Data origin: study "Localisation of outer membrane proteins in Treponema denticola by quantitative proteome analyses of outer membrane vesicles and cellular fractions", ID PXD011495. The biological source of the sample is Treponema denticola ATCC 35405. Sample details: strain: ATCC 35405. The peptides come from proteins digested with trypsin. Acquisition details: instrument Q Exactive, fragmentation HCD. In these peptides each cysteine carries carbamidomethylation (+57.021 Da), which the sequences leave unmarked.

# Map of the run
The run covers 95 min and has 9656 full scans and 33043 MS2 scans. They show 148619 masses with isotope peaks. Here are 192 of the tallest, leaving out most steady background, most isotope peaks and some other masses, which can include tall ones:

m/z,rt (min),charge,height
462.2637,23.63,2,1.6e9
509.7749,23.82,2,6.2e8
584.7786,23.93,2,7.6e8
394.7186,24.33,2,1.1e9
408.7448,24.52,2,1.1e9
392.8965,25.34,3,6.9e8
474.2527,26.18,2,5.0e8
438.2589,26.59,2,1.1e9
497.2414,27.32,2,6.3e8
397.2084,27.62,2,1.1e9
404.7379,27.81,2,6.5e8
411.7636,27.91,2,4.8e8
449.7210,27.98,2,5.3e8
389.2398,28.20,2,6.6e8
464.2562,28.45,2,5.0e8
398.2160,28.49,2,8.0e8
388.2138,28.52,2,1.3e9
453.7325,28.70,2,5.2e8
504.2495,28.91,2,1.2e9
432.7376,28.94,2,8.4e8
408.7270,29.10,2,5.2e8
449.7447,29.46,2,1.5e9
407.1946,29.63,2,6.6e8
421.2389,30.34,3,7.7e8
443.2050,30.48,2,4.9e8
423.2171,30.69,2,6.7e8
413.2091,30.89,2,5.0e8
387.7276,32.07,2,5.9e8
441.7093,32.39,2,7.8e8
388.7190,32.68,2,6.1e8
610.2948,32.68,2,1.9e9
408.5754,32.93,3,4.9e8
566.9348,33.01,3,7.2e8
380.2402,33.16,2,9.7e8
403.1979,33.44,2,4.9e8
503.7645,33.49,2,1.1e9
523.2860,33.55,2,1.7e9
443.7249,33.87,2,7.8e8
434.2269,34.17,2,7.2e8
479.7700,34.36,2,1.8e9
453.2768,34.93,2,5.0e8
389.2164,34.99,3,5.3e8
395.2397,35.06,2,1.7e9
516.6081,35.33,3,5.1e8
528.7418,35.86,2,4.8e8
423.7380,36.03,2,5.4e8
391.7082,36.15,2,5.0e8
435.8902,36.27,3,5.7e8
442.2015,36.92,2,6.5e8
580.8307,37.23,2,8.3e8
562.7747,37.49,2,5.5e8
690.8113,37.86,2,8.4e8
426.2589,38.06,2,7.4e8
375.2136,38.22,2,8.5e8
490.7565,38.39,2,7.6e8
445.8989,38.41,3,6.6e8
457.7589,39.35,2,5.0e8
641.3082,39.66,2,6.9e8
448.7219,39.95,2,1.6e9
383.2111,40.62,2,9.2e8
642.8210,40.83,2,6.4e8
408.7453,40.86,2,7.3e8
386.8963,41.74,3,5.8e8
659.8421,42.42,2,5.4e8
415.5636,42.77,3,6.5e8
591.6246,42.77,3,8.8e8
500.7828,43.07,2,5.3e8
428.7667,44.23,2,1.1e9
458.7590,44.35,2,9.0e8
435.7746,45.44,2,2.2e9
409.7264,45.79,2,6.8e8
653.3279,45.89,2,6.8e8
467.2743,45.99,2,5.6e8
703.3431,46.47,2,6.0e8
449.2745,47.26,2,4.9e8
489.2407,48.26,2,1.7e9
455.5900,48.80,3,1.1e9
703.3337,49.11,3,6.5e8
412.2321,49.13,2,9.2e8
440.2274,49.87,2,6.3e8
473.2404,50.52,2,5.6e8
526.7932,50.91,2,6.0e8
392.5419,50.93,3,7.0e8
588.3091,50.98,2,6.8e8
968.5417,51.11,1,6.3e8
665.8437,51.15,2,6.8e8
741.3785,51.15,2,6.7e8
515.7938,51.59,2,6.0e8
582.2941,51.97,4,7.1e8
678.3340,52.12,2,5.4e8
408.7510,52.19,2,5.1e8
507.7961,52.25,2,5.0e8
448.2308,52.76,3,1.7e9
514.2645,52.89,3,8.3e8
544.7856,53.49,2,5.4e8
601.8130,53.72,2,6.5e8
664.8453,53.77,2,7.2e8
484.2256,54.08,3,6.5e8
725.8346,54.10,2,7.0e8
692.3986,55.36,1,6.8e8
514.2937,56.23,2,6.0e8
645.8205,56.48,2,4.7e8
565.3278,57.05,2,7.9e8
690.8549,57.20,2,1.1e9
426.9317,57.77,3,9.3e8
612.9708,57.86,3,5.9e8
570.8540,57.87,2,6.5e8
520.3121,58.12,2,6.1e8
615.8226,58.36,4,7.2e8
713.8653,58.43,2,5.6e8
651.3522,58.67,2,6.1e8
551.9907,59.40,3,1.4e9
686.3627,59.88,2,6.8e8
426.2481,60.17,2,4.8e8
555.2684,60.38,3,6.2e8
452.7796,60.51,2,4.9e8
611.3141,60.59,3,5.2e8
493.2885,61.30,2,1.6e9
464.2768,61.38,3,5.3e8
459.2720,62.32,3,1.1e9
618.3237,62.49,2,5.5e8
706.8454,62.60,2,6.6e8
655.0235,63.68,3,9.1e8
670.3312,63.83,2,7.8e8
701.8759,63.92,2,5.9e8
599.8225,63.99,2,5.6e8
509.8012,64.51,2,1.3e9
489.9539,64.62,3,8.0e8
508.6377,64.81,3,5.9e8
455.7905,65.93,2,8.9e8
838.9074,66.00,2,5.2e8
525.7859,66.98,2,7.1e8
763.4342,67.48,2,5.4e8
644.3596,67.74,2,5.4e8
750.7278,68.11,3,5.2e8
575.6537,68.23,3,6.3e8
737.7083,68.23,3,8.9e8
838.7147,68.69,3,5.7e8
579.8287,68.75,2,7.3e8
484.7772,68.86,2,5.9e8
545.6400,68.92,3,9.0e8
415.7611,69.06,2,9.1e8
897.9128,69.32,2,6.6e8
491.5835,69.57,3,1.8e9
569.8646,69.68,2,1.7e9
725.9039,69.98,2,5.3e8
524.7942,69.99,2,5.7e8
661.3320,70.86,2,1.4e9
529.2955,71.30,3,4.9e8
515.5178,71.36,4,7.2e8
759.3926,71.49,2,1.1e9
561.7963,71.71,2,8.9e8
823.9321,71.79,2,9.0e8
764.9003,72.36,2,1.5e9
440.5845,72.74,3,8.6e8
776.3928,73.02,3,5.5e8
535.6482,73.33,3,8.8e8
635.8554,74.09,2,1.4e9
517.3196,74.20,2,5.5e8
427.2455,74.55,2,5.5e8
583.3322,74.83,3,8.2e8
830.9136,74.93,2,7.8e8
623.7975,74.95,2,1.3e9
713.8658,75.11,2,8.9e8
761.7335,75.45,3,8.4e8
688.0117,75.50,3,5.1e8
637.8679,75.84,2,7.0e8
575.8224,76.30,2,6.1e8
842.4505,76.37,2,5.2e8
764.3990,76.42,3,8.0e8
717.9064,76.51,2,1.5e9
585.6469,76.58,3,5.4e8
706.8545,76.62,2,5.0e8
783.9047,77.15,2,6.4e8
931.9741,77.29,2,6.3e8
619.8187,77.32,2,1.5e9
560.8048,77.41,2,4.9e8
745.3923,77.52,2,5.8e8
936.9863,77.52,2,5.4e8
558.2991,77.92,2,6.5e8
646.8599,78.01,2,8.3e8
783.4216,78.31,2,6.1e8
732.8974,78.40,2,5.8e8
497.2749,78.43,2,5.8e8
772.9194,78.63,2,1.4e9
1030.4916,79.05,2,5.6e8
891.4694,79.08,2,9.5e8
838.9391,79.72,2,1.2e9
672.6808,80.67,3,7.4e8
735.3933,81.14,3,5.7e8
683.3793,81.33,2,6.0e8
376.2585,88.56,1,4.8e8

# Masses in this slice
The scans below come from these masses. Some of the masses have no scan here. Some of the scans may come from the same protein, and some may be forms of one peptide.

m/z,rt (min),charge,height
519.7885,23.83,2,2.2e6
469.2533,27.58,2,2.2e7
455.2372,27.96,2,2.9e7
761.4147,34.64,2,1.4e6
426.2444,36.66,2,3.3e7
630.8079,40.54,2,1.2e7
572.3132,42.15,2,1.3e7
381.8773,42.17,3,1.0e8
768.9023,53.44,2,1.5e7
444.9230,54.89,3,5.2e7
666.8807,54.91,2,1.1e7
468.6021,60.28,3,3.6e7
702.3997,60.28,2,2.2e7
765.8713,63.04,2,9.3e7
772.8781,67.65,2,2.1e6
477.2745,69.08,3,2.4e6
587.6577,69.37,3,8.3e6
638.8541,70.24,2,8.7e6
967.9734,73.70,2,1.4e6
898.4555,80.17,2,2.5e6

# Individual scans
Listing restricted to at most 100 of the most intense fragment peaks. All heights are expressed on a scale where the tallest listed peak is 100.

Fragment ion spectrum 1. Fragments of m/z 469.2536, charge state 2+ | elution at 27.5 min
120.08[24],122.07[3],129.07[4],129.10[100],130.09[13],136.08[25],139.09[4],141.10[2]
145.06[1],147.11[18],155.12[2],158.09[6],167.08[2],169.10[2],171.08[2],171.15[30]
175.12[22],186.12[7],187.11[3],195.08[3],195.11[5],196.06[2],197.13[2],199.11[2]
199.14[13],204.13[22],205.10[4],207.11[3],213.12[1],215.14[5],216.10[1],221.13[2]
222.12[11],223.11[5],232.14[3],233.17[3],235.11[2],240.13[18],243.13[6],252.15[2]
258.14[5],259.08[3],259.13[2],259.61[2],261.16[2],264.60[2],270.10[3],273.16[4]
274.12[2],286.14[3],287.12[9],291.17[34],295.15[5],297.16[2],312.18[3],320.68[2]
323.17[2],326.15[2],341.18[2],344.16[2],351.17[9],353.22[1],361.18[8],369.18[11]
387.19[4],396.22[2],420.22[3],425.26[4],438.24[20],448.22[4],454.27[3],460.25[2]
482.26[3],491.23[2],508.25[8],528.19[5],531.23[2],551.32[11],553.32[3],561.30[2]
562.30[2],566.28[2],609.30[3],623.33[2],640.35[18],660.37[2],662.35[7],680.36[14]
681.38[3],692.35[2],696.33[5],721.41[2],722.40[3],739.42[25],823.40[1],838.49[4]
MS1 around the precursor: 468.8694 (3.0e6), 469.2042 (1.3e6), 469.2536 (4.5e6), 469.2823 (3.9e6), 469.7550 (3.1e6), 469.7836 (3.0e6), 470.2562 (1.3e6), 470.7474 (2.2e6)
Top hit: EKELFSGK
P(correct): 0.99
Ions assigned: 147.11 -> y1+, 204.13 -> y2+, 291.17 -> y3+, 438.24 -> y4+, 551.32 -> y5+, 680.36 -> y6+, 258.14 -> b2+, 387.19 -> b3+, 129.10 -> y1-H2O+, 130.09 -> y1-NH3+, 186.12 -> y2-H2O+, 187.11 -> y2-NH3+, 273.16 -> y3-H2O+, 420.22 -> y4-H2O+, 662.35 -> y6-H2O+, 396.22 -> y7-NH3++, 240.13 -> b2-H2O+, 369.18 -> b3-H2O+, 482.26 -> b4-H2O+, 460.25 -> prec-H2O++, 120.08 -> immonium F
Probably co-isolated: VVVSQIHR [z=2] - 175.12 -> y1+, 199.14 -> b2+, 312.18 -> y2+, 425.26 -> y3+, 553.32 -> y4+, 640.35 -> y5+, 739.42 -> y6+, 838.49 -> y7+

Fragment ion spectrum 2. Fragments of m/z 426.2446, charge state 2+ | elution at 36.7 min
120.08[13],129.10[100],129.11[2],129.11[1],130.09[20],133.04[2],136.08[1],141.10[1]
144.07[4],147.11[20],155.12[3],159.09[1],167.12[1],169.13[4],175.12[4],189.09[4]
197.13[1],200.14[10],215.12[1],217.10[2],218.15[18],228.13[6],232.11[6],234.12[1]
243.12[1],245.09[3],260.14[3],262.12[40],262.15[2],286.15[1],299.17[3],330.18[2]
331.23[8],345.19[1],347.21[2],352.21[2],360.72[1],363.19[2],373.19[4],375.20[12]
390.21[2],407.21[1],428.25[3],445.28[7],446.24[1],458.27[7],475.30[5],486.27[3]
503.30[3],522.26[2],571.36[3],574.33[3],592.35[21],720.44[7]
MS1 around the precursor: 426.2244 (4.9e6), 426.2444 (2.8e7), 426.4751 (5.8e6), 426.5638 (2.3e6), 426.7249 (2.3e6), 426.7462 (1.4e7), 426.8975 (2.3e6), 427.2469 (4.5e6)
Top hit: MKFNIAK
P(correct): 0.99
Ions assigned: 147.11 -> y1+, 218.15 -> y2+, 331.23 -> y3+, 445.28 -> y4+, 592.35 -> y5+, 720.44 -> y6+, 360.72 -> y6++, 260.14 -> b2+, 407.21 -> b3+, 129.10 -> y1-H2O+, 130.09 -> y1-NH3+, 200.14 -> y2-H2O+, 428.25 -> y4-NH3+, 352.21 -> y6-NH3++, 243.12 -> b2-NH3+, 299.17 -> NIA internal, 375.20 -> FNI internal, 390.21 -> KFN internal, 446.24 -> FNIA internal, 503.30 -> KFNI internal, 120.08 -> immonium F

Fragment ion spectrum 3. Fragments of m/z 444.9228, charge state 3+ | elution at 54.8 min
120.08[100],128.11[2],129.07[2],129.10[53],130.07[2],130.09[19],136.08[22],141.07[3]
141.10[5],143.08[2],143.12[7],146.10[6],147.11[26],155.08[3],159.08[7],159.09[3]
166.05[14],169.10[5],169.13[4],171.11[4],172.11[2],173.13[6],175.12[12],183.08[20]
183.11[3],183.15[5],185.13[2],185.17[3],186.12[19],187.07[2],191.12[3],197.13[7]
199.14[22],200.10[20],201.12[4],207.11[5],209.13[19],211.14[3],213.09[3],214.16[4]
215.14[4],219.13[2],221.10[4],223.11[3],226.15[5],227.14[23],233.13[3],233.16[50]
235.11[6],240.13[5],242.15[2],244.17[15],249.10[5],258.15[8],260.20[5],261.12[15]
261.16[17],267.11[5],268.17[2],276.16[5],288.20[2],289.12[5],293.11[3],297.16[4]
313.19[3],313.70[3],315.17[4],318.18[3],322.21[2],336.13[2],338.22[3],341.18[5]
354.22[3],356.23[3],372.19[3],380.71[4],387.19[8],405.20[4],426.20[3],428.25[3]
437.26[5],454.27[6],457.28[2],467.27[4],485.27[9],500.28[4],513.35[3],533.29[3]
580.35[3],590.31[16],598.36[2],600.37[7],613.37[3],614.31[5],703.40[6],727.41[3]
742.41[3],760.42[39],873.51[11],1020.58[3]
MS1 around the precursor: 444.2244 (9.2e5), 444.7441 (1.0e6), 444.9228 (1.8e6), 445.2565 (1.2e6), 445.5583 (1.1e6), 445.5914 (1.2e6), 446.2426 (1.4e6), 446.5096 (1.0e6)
Top hit: AQLFIGLGKEEK
P(correct): 0.99
Ions assigned: 147.11 -> y1+, 276.16 -> y2+, 405.20 -> y3+, 533.29 -> y4+, 590.31 -> y5+, 703.40 -> y6+, 760.42 -> y7+, 380.71 -> y7++, 873.51 -> y8+, 437.26 -> y8++, 1020.58 -> y9+, 200.10 -> b2+, 313.19 -> b3+, 129.10 -> y1-H2O+, 130.09 -> y1-NH3+, 258.15 -> y2-H2O+, 387.19 -> y3-H2O+, 742.41 -> y7-H2O+, 428.25 -> y8-H2O++, 183.08 -> b2-NH3+, 172.11 -> a2+, 297.16 -> GKE-H2O internal, 315.17 -> GKE internal, 318.18 -> FIG internal, 356.23 -> GLGK internal, 120.08 -> immonium F

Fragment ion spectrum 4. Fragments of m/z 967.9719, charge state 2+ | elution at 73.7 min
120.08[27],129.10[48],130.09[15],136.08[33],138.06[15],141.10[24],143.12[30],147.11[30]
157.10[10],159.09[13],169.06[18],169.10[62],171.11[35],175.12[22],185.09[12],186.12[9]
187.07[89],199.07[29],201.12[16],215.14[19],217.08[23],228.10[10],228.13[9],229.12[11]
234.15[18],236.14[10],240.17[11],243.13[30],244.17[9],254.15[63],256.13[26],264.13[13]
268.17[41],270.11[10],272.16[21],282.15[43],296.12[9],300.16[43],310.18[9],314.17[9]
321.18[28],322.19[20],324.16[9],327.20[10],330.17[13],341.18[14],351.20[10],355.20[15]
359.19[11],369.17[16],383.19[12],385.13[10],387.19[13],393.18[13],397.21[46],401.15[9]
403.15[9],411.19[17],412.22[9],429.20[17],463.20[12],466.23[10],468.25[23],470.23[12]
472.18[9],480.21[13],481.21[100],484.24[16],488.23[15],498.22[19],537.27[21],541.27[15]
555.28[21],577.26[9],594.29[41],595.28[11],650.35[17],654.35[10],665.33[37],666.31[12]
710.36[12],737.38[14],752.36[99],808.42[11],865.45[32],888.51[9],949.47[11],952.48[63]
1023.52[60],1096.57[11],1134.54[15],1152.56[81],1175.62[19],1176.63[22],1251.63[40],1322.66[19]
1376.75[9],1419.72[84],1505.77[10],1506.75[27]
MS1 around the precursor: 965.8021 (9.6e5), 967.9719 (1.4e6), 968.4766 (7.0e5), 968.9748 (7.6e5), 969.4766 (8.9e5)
Top hit: EGIESPAVEASISAICSSK
P(correct): 0.99
Ions assigned: 147.11 -> y1+, 234.15 -> y2+, 321.18 -> y3+, 481.21 -> y4+, 594.29 -> y5+, 665.33 -> y6+, 752.36 -> y7+, 865.45 -> y8+, 952.48 -> y9+, 1023.52 -> y10+, 1152.56 -> y11+, 1251.63 -> y12+, 1322.66 -> y13+, 1419.72 -> y14+, 710.36 -> y14++, 1506.75 -> y15+, 187.07 -> b2+, 300.16 -> b3+, 429.20 -> b4+, 129.10 -> y1-H2O+, 130.09 -> y1-NH3+, 463.20 -> y4-H2O+, 577.26 -> y5-NH3+, 1134.54 -> y11-H2O+, 169.06 -> b2-H2O+, 282.15 -> b3-H2O+, 411.19 -> b4-H2O+, 498.22 -> b5-H2O+, 666.31 -> b7-H2O+, 272.16 -> a3+, 141.10 -> PA-CO internal, 143.12 -> GI-CO internal, 157.10 -> SP-CO internal, 169.10 -> PA internal, 171.11 -> GI internal, 185.09 -> SP internal, 199.07 -> ES-H2O internal, 201.12 -> SI internal, 215.14 -> IE-CO internal, 217.08 -> ES internal, 229.12 -> VE internal, 243.13 -> IE internal, 256.13 -> SPA internal, 268.17 -> PAV internal, 330.17 -> IES internal, 355.20 -> SPAV internal, 359.19 -> ASIS internal, 387.19 -> GIES internal, 397.21 -> PAVE internal, 468.25 -> PAVEA internal, 555.28 -> PAVEAS internal

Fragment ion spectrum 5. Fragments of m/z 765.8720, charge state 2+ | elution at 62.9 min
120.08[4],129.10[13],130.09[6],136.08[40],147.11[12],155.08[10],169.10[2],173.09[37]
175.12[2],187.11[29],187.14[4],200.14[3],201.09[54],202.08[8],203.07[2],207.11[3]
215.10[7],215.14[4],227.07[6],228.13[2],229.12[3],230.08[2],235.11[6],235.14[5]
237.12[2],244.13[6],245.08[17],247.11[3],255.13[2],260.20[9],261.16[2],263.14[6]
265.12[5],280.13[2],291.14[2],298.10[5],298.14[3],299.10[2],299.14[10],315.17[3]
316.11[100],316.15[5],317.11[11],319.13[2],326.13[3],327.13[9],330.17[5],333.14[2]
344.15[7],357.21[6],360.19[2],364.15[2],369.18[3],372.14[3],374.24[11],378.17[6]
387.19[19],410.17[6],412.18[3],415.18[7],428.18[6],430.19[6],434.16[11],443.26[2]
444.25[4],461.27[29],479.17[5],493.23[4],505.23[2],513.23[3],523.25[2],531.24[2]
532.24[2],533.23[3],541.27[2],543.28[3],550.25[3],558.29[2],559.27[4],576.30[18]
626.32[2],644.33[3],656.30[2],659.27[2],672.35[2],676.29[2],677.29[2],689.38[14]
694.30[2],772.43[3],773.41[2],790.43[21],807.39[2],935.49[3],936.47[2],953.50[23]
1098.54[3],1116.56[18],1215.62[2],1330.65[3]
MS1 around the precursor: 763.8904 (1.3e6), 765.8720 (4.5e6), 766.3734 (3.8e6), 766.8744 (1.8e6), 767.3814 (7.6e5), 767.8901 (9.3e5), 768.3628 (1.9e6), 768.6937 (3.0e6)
Top hit: AEDVYYTLDSNLK
P(correct): 0.99
Ions assigned: 147.11 -> y1+, 260.20 -> y2+, 374.24 -> y3+, 461.27 -> y4+, 576.30 -> y5+, 689.38 -> y6+, 790.43 -> y7+, 953.50 -> y8+, 1116.56 -> y9+, 1215.62 -> y10+, 1330.65 -> y11+, 201.09 -> b2+, 316.11 -> b3+, 415.18 -> b4+, 129.10 -> y1-H2O+, 130.09 -> y1-NH3+, 357.21 -> y3-NH3+, 443.26 -> y4-H2O+, 444.25 -> y4-NH3+, 558.29 -> y5-H2O+, 559.27 -> y5-NH3+, 672.35 -> y6-NH3+, 935.49 -> y8-H2O+, 936.47 -> y8-NH3+, 298.10 -> b3-H2O+, 173.09 -> a2+, 387.19 -> a4+, 187.11 -> DV-CO internal, 187.14 -> TL-CO internal, 200.14 -> NL-CO internal, 202.08 -> SN internal, 203.07 -> DS internal, 215.10 -> DV internal, 215.14 -> TL internal, 227.07 -> ED-H2O internal, 228.13 -> NL internal, 229.12 -> LD internal, 235.14 -> VY-CO internal, 237.12 -> YT-CO internal, 245.08 -> ED internal, 247.11 -> YT-H2O internal, 263.14 -> VY internal, 265.12 -> YT internal, 299.14 -> YY-CO internal, 315.17 -> SNL internal, 326.13 -> EDV-H2O internal, 327.13 -> YY internal, 330.17 -> TLD internal, 344.15 -> EDV internal, 378.17 -> DVY internal, 410.17 -> YYT-H2O internal, 428.18 -> YYT internal, 430.19 -> LDSN internal, 493.23 -> YTLD internal, 541.27 -> YYTL internal, 136.08 -> immonium Y

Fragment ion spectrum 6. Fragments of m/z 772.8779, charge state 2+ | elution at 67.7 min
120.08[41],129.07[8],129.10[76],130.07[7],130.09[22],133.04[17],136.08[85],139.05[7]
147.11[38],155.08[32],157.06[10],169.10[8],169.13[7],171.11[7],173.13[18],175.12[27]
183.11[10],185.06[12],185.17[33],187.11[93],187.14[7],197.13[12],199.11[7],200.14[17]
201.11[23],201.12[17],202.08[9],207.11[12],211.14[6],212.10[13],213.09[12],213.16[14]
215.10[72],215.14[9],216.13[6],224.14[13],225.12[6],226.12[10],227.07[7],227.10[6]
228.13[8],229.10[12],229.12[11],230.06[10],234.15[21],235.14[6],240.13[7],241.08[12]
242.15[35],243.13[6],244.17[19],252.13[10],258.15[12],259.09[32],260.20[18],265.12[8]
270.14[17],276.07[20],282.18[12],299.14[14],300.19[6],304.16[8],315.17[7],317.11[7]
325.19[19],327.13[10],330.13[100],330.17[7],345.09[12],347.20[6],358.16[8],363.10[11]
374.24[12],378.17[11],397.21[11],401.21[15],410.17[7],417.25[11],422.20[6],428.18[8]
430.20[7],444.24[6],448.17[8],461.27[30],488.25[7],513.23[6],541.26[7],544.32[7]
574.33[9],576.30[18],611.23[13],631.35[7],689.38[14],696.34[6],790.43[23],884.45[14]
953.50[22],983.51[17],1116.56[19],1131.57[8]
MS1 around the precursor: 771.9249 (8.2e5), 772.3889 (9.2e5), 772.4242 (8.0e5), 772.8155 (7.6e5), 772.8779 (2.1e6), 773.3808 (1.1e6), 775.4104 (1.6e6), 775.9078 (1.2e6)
Compared with scan 5, this peptide measures about 14.01 Da heavier. Recurring here: scan 5's y2+, y3+, y4+, y5+, y6+, y7+, y8+ and y9+. Moved by the same mass: scan 5's b2+ to 215.10, b3+ to 330.13.
Top hit: AE[Methyl]DVYYTLDSNLK
P(correct): 0.90
Ions assigned: 147.11 -> y1+, 260.20 -> y2+, 374.24 -> y3+, 461.27 -> y4+, 576.30 -> y5+, 689.38 -> y6+, 790.43 -> y7+, 953.50 -> y8+, 1116.56 -> y9+, 215.10 -> b2+, 330.13 -> b3+, 129.10 -> y1-H2O+, 130.09 -> y1-NH3+, 444.24 -> y4-NH3+, 187.11 -> a2+, 315.17 -> SNL internal, 317.11 -> DSN internal, 330.17 -> TLD internal, 358.16 -> E[Methyl]DV internal, 378.17 -> DVY internal, 428.18 -> YYT internal, 430.20 -> LDSN internal, 136.08 -> immonium Y

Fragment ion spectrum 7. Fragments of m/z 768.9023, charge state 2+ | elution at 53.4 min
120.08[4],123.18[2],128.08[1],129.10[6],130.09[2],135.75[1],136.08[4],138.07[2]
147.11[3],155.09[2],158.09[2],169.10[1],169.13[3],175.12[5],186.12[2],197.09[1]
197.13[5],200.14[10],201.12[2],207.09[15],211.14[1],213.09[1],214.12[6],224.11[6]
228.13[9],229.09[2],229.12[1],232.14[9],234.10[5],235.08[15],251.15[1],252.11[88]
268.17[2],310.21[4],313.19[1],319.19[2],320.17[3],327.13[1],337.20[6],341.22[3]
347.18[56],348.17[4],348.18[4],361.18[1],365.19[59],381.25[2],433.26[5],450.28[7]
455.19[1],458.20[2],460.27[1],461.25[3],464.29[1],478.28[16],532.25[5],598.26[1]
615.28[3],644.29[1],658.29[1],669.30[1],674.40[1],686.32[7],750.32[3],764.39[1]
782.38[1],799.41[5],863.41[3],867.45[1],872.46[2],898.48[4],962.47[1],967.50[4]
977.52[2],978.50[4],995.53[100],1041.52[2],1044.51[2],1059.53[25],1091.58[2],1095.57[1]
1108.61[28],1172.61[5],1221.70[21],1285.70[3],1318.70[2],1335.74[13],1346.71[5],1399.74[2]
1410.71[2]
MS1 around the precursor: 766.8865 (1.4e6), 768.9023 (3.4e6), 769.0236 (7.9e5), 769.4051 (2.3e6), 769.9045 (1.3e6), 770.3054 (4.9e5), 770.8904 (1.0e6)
Top hit: VNVEVEAYTQGTVK
P(correct): 0.30
Close rivals: HSPTPQQSNRTRK (0.05); another sequence or form (0.65)
More than one peptide fits the precursor and some of the fragments.
Ions assigned for the leading candidate: 147.11 -> y1+, 867.45 -> y8+, 1095.57 -> y10+, 214.12 -> b2+, 313.19 -> b3+, 129.10 -> y1-H2O+, 130.09 -> y1-NH3+, 978.50 -> y9-H2O+, 197.09 -> b2-NH3+, 186.12 -> a2+, 136.08 -> immonium Y

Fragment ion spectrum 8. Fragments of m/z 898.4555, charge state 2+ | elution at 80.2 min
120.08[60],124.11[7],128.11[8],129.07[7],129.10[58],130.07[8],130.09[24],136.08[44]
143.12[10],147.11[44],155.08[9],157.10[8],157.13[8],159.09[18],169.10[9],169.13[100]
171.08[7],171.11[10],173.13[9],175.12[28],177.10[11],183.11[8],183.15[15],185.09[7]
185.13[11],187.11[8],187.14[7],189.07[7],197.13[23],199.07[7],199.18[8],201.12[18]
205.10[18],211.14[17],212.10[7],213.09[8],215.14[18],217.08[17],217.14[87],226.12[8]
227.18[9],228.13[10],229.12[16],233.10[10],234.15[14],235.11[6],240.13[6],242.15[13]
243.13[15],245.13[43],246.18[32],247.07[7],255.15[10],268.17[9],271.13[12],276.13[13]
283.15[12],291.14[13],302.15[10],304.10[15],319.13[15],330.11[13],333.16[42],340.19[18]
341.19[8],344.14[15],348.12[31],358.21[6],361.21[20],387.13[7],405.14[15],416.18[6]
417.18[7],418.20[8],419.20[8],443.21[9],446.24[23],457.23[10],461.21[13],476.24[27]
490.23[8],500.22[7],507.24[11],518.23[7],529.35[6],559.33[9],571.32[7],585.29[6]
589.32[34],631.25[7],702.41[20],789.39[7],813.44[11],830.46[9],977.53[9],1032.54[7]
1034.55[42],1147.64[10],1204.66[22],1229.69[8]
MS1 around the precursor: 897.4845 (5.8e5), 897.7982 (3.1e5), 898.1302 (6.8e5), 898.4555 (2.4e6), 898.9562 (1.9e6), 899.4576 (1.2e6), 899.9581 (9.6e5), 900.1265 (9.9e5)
Top hit: LMTDMGIGFQILDDVK
P(correct): 0.99
Ions assigned: 147.11 -> y1+, 246.18 -> y2+, 361.21 -> y3+, 476.24 -> y4+, 589.32 -> y5+, 702.41 -> y6+, 830.46 -> y7+, 977.53 -> y8+, 1034.55 -> y9+, 1147.64 -> y10+, 1204.66 -> y11+, 245.13 -> b2+, 461.21 -> b4+, 129.10 -> y1-H2O+, 130.09 -> y1-NH3+, 813.44 -> y7-NH3+, 217.14 -> a2+, 228.13 -> GIG internal, 302.15 -> MGI internal, 304.10 -> DMG internal, 330.11 -> MTD-H2O internal, 333.16 -> GFQ internal, 348.12 -> MTD internal, 405.14 -> TDMG internal, 417.18 -> DMGI internal, 446.24 -> IGFQ internal, 457.23 -> ILDD internal, 120.08 -> immonium F

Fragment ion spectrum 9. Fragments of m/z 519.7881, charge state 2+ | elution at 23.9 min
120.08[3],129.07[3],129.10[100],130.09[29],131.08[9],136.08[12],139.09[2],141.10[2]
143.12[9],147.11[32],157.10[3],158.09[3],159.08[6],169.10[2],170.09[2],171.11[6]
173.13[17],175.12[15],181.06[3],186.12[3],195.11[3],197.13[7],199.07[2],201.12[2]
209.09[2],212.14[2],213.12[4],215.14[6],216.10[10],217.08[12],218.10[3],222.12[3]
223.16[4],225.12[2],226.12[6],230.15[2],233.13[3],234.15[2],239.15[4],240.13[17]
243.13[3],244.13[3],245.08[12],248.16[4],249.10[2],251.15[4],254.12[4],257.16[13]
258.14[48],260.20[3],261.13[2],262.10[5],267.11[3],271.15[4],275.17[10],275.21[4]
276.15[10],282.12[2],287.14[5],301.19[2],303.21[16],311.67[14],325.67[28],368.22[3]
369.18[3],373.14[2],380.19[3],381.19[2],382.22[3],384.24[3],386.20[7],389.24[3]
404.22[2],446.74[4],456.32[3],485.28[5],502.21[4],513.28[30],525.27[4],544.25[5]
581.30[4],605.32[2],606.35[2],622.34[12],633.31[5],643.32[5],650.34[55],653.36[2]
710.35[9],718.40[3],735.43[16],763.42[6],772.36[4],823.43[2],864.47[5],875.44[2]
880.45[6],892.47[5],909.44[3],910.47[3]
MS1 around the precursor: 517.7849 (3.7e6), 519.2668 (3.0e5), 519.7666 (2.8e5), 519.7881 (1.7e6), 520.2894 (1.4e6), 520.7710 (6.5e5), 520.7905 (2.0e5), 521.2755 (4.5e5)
Top hit: NRLEHIEK
P(correct): 0.99
Ions assigned: 147.11 -> y1+, 276.15 -> y2+, 389.24 -> y3+, 271.15 -> b2+, 384.24 -> b3+, 513.28 -> b4+, 650.34 -> b5+, 325.67 -> b5++, 763.42 -> b6+, 382.22 -> b6++, 892.47 -> b7+, 446.74 -> b7++, 129.10 -> y1-H2O+, 130.09 -> y1-NH3+, 258.14 -> y2-H2O+, 254.12 -> b2-NH3+, 633.31 -> b5-NH3+, 875.44 -> b7-NH3+, 485.28 -> a4+, 622.34 -> a5+, 735.43 -> a6+, 864.47 -> a7+, 380.19 -> LEH internal

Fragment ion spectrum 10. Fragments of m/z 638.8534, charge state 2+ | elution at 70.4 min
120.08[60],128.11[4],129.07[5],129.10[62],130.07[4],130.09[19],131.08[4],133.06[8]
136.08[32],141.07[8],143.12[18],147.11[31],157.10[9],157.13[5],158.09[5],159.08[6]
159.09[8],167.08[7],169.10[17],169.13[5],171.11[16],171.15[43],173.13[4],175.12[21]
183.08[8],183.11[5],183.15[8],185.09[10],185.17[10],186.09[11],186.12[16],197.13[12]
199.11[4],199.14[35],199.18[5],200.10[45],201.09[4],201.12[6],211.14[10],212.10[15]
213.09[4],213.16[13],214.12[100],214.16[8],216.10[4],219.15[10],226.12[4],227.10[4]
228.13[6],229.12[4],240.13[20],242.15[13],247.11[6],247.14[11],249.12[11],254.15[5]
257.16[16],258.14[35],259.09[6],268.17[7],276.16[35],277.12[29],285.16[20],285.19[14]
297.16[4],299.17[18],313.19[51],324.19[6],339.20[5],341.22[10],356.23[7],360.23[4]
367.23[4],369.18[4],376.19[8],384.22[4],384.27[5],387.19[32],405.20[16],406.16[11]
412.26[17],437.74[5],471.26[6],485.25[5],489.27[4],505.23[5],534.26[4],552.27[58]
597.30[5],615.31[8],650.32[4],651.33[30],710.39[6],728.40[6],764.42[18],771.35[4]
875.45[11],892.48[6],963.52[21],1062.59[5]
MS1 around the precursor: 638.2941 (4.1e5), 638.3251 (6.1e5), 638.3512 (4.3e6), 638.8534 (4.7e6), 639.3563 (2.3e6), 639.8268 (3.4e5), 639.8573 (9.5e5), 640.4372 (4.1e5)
Top hit: GGVVAQLVFEEK with an M+1 precursor
P(correct): 0.99
Ions assigned: 147.11 -> y1+, 276.16 -> y2+, 405.20 -> y3+, 552.27 -> y4+, 651.33 -> y5+, 764.42 -> y6+, 892.48 -> y7+, 963.52 -> y8+, 1062.59 -> y9+, 214.12 -> b3+, 313.19 -> b4+, 384.22 -> b5+, 129.10 -> y1-H2O+, 130.09 -> y1-NH3+, 258.14 -> y2-H2O+, 387.19 -> y3-H2O+, 534.26 -> y4-H2O+, 875.45 -> y7-NH3+, 437.74 -> y7-H2O++, 186.12 -> a3+, 285.19 -> a4+, 356.23 -> a5+, 299.17 -> VAQ internal, 341.22 -> QLV internal, 360.23 -> LVF internal, 376.19 -> VFE internal, 406.16 -> FEE internal, 412.26 -> VAQL internal, 489.27 -> LVFE internal, 505.23 -> VFEE internal, 120.08 -> immonium F

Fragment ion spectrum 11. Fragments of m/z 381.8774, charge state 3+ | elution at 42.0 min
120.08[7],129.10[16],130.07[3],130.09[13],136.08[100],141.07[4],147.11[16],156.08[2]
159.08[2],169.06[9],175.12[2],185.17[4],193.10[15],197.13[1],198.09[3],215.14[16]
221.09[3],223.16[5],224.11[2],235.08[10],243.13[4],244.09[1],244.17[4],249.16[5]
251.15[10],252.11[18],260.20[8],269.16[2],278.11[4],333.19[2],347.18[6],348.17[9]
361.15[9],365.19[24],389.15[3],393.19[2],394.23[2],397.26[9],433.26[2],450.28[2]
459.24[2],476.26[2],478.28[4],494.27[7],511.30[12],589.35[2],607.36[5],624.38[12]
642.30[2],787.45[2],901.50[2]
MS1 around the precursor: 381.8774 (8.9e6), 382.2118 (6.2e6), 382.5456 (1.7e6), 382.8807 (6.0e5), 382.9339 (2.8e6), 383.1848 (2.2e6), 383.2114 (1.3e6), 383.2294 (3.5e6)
Top hit: IEGGYLNHLK
P(correct): 0.99
Ions assigned: 147.11 -> y1+, 260.20 -> y2+, 397.26 -> y3+, 511.30 -> y4+, 624.38 -> y5+, 787.45 -> y6+, 394.23 -> y6++, 901.50 -> y8+, 243.13 -> b2+, 129.10 -> y1-H2O+, 130.09 -> y1-NH3+, 494.27 -> y4-NH3+, 607.36 -> y5-NH3+, 215.14 -> a2+, 193.10 -> GY-CO internal, 221.09 -> GY internal, 223.16 -> HL-CO internal, 224.11 -> NH-CO internal, 244.09 -> EGG internal, 251.15 -> HL internal, 252.11 -> NH internal, 278.11 -> GGY internal, 365.19 -> LNH internal, 478.28 -> LNHL internal, 136.08 -> immonium Y

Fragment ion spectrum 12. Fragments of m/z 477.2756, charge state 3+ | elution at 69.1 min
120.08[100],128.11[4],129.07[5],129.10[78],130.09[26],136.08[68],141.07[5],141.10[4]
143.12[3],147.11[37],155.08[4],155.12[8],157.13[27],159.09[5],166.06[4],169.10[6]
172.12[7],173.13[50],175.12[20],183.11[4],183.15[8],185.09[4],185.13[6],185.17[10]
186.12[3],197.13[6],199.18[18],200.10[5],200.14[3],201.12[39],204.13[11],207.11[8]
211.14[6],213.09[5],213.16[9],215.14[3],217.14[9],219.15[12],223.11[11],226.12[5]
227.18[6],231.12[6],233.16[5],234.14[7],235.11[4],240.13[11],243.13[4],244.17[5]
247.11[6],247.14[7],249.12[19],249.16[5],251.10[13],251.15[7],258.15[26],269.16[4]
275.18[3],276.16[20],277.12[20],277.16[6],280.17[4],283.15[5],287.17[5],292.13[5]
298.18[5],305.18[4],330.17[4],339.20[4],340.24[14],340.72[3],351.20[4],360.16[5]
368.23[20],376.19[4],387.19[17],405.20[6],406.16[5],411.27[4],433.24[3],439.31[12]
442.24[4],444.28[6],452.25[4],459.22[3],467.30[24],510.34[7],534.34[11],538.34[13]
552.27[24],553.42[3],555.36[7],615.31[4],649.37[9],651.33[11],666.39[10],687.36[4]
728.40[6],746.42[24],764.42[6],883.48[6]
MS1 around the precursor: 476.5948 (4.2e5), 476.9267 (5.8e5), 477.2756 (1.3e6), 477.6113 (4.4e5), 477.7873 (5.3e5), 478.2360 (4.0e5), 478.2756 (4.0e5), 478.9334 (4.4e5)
Top hit: [Delta:H(2)C(2)]-KGGVVAQLVFEEK
P(correct): 0.80
Close rivals: another sequence or form (0.20)
Ions assigned: 147.11 -> y1+, 276.16 -> y2+, 405.20 -> y3+, 552.27 -> y4+, 651.33 -> y5+, 764.42 -> y6+, 155.12 -> b1+, 269.16 -> b3+, 368.23 -> b4+, 467.30 -> b5+, 538.34 -> b6+, 666.39 -> b7+, 129.10 -> y1-H2O+, 130.09 -> y1-NH3+, 258.15 -> y2-H2O+, 387.19 -> y3-H2O+, 251.15 -> b3-H2O+, 351.20 -> b4-NH3+, 649.37 -> b7-NH3+, 340.24 -> a4+, 510.34 -> a6+, 376.19 -> VFE internal, 406.16 -> FEE internal, 120.08 -> immonium F

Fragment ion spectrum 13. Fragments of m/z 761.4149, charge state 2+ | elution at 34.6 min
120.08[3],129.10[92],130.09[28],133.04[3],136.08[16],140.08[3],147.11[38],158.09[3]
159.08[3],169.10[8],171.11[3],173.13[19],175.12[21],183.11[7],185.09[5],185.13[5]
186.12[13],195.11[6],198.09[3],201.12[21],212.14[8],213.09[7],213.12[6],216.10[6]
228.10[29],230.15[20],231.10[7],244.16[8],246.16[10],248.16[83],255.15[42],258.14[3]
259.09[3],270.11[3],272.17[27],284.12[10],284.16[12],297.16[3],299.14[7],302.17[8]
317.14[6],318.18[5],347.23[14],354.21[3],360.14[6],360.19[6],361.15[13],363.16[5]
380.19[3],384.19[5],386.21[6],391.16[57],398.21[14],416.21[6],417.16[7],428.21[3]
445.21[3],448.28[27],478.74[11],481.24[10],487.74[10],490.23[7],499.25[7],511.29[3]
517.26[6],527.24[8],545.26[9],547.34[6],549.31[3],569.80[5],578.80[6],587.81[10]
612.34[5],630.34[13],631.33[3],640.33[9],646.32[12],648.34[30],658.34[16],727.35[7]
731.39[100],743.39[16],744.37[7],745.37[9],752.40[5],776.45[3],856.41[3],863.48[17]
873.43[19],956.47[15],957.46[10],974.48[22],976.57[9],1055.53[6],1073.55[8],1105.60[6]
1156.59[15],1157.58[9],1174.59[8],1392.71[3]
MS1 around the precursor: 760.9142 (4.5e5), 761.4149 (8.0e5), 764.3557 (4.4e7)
Top hit: KGTEEISQTVTVTK with an M+1 precursor
P(correct): 0.99
Ions assigned: 147.11 -> y1+, 248.16 -> y2+, 347.23 -> y3+, 448.28 -> y4+, 547.34 -> y5+, 776.45 -> y7+, 863.48 -> y8+, 976.57 -> y9+, 1105.60 -> y10+, 1392.71 -> y13+, 186.12 -> b2+, 416.21 -> b4+, 545.26 -> b5+, 658.34 -> b6+, 745.37 -> b7+, 873.43 -> b8+, 974.48 -> b9+, 487.74 -> b9++, 1073.55 -> b10+, 1174.59 -> b11+, 587.81 -> b11++, 129.10 -> y1-H2O+, 130.09 -> y1-NH3+, 230.15 -> y2-H2O+, 169.10 -> b2-NH3+, 398.21 -> b4-H2O+, 527.24 -> b5-H2O+, 640.33 -> b6-H2O+, 856.41 -> b8-NH3+, 428.21 -> b8-H2O++, 956.47 -> b9-H2O+, 478.74 -> b9-H2O++, 1055.53 -> b10-H2O+, 1156.59 -> b11-H2O+, 1157.58 -> b11-NH3+, 578.80 -> b11-H2O++, 517.26 -> a5+, 630.34 -> a6+, 752.40 -> prec-NH3++, 159.08 -> GT internal, 173.13 -> IS-CO internal, 183.11 -> IS-H2O internal, 198.09 -> SQ-H2O internal, 201.12 -> IS internal, 213.09 -> TE-H2O internal, 216.10 -> SQ internal, 231.10 -> TE internal, 259.09 -> EE internal, 284.16 -> TVT-H2O internal, 299.14 -> SQT-H2O internal, 302.17 -> TVT internal, 317.14 -> SQT internal, 360.14 -> TEE internal, 417.16 -> GTEE internal

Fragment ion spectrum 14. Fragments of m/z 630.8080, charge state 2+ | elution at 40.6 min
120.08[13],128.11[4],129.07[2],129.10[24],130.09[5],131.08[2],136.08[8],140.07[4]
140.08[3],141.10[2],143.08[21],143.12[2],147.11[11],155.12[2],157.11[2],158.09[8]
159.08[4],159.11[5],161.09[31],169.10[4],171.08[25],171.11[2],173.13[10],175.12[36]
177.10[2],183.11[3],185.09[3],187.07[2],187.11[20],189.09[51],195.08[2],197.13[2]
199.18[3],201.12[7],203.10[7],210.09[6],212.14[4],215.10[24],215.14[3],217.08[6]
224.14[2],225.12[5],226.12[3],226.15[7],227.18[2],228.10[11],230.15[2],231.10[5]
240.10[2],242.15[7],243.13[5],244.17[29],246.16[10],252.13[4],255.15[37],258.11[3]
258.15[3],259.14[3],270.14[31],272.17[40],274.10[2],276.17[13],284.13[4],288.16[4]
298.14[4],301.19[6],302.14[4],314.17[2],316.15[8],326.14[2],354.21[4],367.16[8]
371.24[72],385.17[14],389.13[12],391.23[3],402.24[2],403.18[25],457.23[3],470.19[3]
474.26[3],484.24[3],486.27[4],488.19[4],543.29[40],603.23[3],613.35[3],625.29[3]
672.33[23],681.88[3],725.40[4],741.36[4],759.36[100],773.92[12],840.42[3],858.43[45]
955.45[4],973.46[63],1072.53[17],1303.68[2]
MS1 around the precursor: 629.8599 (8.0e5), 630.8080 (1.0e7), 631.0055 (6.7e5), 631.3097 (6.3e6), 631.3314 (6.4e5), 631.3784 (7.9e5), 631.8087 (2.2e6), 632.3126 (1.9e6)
Top hit: STVDVSEGDVPR
P(correct): 0.99
Ions assigned: 175.12 -> y1+, 272.17 -> y2+, 371.24 -> y3+, 486.27 -> y4+, 543.29 -> y5+, 672.33 -> y6+, 759.36 -> y7+, 858.43 -> y8+, 973.46 -> y9+, 1072.53 -> y10+, 189.09 -> b2+, 288.16 -> b3+, 403.18 -> b4+, 157.11 -> y1-H2O+, 158.09 -> y1-NH3+, 255.15 -> y2-NH3+, 354.21 -> y3-NH3+, 741.36 -> y7-H2O+, 840.42 -> y8-H2O+, 955.45 -> y9-H2O+, 171.08 -> b2-H2O+, 270.14 -> b3-H2O+, 385.17 -> b4-H2O+, 484.24 -> b5-H2O+, 161.09 -> a2+, 159.08 -> EG-CO internal, 159.11 -> VS-CO internal, 169.10 -> VS-H2O internal, 173.13 -> TV-CO internal, 183.11 -> TV-H2O internal, 187.07 -> EG internal, 187.11 -> VS internal, 197.13 -> VP internal, 201.12 -> TV internal, 215.10 -> VD internal, 217.08 -> SE internal, 274.10 -> SEG internal, 284.13 -> DVS-H2O internal, 298.14 -> TVD-H2O internal, 302.14 -> DVS internal, 314.17 -> VDV internal, 316.15 -> TVD internal, 389.13 -> SEGD internal

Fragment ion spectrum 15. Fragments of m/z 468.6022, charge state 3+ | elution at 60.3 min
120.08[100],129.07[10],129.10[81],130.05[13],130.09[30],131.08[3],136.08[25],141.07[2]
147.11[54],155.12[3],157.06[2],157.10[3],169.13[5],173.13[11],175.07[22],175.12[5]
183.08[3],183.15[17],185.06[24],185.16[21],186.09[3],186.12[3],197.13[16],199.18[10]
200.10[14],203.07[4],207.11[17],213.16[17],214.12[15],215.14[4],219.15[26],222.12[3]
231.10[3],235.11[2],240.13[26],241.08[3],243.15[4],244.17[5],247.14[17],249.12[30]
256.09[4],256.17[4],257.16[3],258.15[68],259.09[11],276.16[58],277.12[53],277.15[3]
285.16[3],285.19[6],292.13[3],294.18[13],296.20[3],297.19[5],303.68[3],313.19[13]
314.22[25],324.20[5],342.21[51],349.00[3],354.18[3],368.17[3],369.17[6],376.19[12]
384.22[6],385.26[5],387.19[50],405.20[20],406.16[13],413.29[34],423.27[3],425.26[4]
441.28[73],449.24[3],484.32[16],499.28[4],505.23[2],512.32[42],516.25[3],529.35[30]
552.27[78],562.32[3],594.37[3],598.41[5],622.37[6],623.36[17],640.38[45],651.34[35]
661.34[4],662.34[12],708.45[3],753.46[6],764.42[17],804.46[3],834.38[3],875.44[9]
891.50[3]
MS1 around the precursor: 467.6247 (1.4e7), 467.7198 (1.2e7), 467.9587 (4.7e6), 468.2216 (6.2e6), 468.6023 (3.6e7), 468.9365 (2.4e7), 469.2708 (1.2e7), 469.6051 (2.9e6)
Top hit: KGGVVAQLVFEEK
P(correct): 0.99
Ions assigned: 147.11 -> y1+, 276.16 -> y2+, 405.20 -> y3+, 552.27 -> y4+, 651.34 -> y5+, 764.42 -> y6+, 186.12 -> b2+, 243.15 -> b3+, 342.21 -> b4+, 441.28 -> b5+, 512.32 -> b6+, 640.38 -> b7+, 753.46 -> b8+, 129.10 -> y1-H2O+, 130.09 -> y1-NH3+, 258.15 -> y2-H2O+, 387.19 -> y3-H2O+, 423.27 -> b5-H2O+, 622.37 -> b7-H2O+, 623.36 -> b7-NH3+, 314.22 -> a4+, 484.32 -> a6+, 157.10 -> GV internal, 185.16 -> LV-CO internal, 200.10 -> AQ internal, 213.16 -> LV internal, 214.12 -> GGV internal, 219.15 -> VF-CO internal, 231.10 -> EE-CO internal, 241.08 -> EE-H2O internal, 247.14 -> VF internal, 249.12 -> FE-CO internal, 256.17 -> GVV internal, 259.09 -> EE internal, 277.12 -> FE internal, 313.19 -> AQL internal, 376.19 -> VFE internal, 406.16 -> FEE internal, 120.08 -> immonium F

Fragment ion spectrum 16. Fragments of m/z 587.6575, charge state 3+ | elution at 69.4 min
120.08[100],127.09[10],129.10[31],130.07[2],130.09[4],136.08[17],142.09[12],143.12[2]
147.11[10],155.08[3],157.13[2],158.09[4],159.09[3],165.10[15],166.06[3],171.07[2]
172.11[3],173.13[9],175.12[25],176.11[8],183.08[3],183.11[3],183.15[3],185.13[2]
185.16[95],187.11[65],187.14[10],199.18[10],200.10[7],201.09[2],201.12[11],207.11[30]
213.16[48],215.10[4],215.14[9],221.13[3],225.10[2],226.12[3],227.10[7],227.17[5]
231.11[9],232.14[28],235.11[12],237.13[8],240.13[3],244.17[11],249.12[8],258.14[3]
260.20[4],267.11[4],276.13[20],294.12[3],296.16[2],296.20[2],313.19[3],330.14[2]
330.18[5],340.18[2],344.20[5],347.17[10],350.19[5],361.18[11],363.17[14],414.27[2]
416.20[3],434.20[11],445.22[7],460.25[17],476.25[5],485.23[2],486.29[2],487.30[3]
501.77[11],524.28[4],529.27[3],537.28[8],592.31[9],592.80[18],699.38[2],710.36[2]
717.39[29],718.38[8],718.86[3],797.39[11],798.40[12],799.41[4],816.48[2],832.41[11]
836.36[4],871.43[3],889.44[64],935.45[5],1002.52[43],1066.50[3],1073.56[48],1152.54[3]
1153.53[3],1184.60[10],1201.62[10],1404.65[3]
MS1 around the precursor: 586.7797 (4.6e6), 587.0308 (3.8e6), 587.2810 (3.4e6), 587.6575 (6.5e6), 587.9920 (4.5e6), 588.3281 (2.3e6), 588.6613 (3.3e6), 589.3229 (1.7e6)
Top hit: VLLSFQALGDEKVEGR
P(correct): 0.99
Ions assigned: 175.12 -> y1+, 232.14 -> y2+, 361.18 -> y3+, 460.25 -> y4+, 717.39 -> y6+, 832.41 -> y7+, 889.44 -> y8+, 445.22 -> y8++, 1002.52 -> y9+, 501.77 -> y9++, 1073.56 -> y10+, 537.28 -> y10++, 1201.62 -> y11+, 213.16 -> b2+, 158.09 -> y1-NH3+, 699.38 -> y6-H2O+, 350.19 -> y6-H2O++, 871.43 -> y8-H2O+, 1184.60 -> y11-NH3+, 592.31 -> y11-H2O++, 592.80 -> y11-NH3++, 185.16 -> a2+, 157.13 -> AL-CO internal, 172.11 -> QA-CO internal, 173.13 -> LS-CO internal, 183.11 -> LS-H2O internal, 185.13 -> AL internal, 199.18 -> LL-CO internal, 200.10 -> QA internal, 201.12 -> LS internal, 207.11 -> SF-CO internal, 227.17 -> LL internal, 235.11 -> SF internal, 240.13 -> EK-H2O internal, 258.14 -> EK internal, 276.13 -> FQ internal, 313.19 -> QAL internal, 347.17 -> FQA internal, 363.17 -> SFQ internal, 434.20 -> SFQA internal, 476.25 -> LSFQ internal, 120.08 -> immonium F

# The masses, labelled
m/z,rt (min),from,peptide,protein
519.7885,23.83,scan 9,NRLEHIEK,Polyprenyl synthetase family protein (Q73MH1)
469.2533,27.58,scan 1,EKELFSGK,pepA
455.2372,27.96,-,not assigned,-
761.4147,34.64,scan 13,KGTEEISQTVTVTK with an M+1 precursor,"Efflux transporter, RND family, MFP subunit (Q73KD4)"
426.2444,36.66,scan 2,MKFNIAK,pepA
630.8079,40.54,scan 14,STVDVSEGDVPR,"Efflux transporter, RND family, MFP subunit (Q73KD4)"
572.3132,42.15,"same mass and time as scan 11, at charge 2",IEGGYLNHLK,pepA
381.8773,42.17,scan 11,IEGGYLNHLK,pepA
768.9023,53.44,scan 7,VNVEVEAYTQGTVK (only a guess),"Efflux transporter, RND family, MFP subunit (Q73KD4), if the peptide is right"
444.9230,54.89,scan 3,AQLFIGLGKEEK,pepA
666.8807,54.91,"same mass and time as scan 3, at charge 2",AQLFIGLGKEEK,pepA
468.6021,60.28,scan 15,KGGVVAQLVFEEK,pepA
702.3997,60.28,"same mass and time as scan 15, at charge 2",KGGVVAQLVFEEK,pepA
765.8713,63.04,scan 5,AEDVYYTLDSNLK,pepA
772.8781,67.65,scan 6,AE[Methyl]DVYYTLDSNLK,pepA
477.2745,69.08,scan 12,[Delta:H(2)C(2)]-KGGVVAQLVFEEK (uncertain),"pepA, if the peptide is right"
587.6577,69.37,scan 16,VLLSFQALGDEKVEGR,"Efflux transporter, RND family, MFP subunit (Q73KD4)"
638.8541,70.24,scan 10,GGVVAQLVFEEK with an M+1 precursor,pepA
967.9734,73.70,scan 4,EGIESPAVEASISAICSSK,Polyprenyl synthetase family protein (Q73MH1)
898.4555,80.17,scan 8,LMTDMGIGFQILDDVK,Polyprenyl synthetase family protein (Q73MH1)

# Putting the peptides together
- Scans 1, 2, 3, 5, 6, 10, 11 and 15: 7 peptides of Probable cytosol aminopeptidase (pepA, Q73QZ3). These scans cover residues 1-63 of its 476 residues. Scan 12 may belong here too.
- Scans 4, 8 and 9: 3 peptides of Polyprenyl synthetase family protein (TDE_1537, Q73MH1). These scans cover residues 12-19, 227-242 and 290-308 of its 350 residues.
- Scans 13, 14 and 16: 3 peptides of Efflux transporter, RND family, MFP subunit (TDE_2284, Q73KD4). These scans cover residues 35-48, 180-191 and 198-213 of its 323 residues. Scan 7 may belong here too.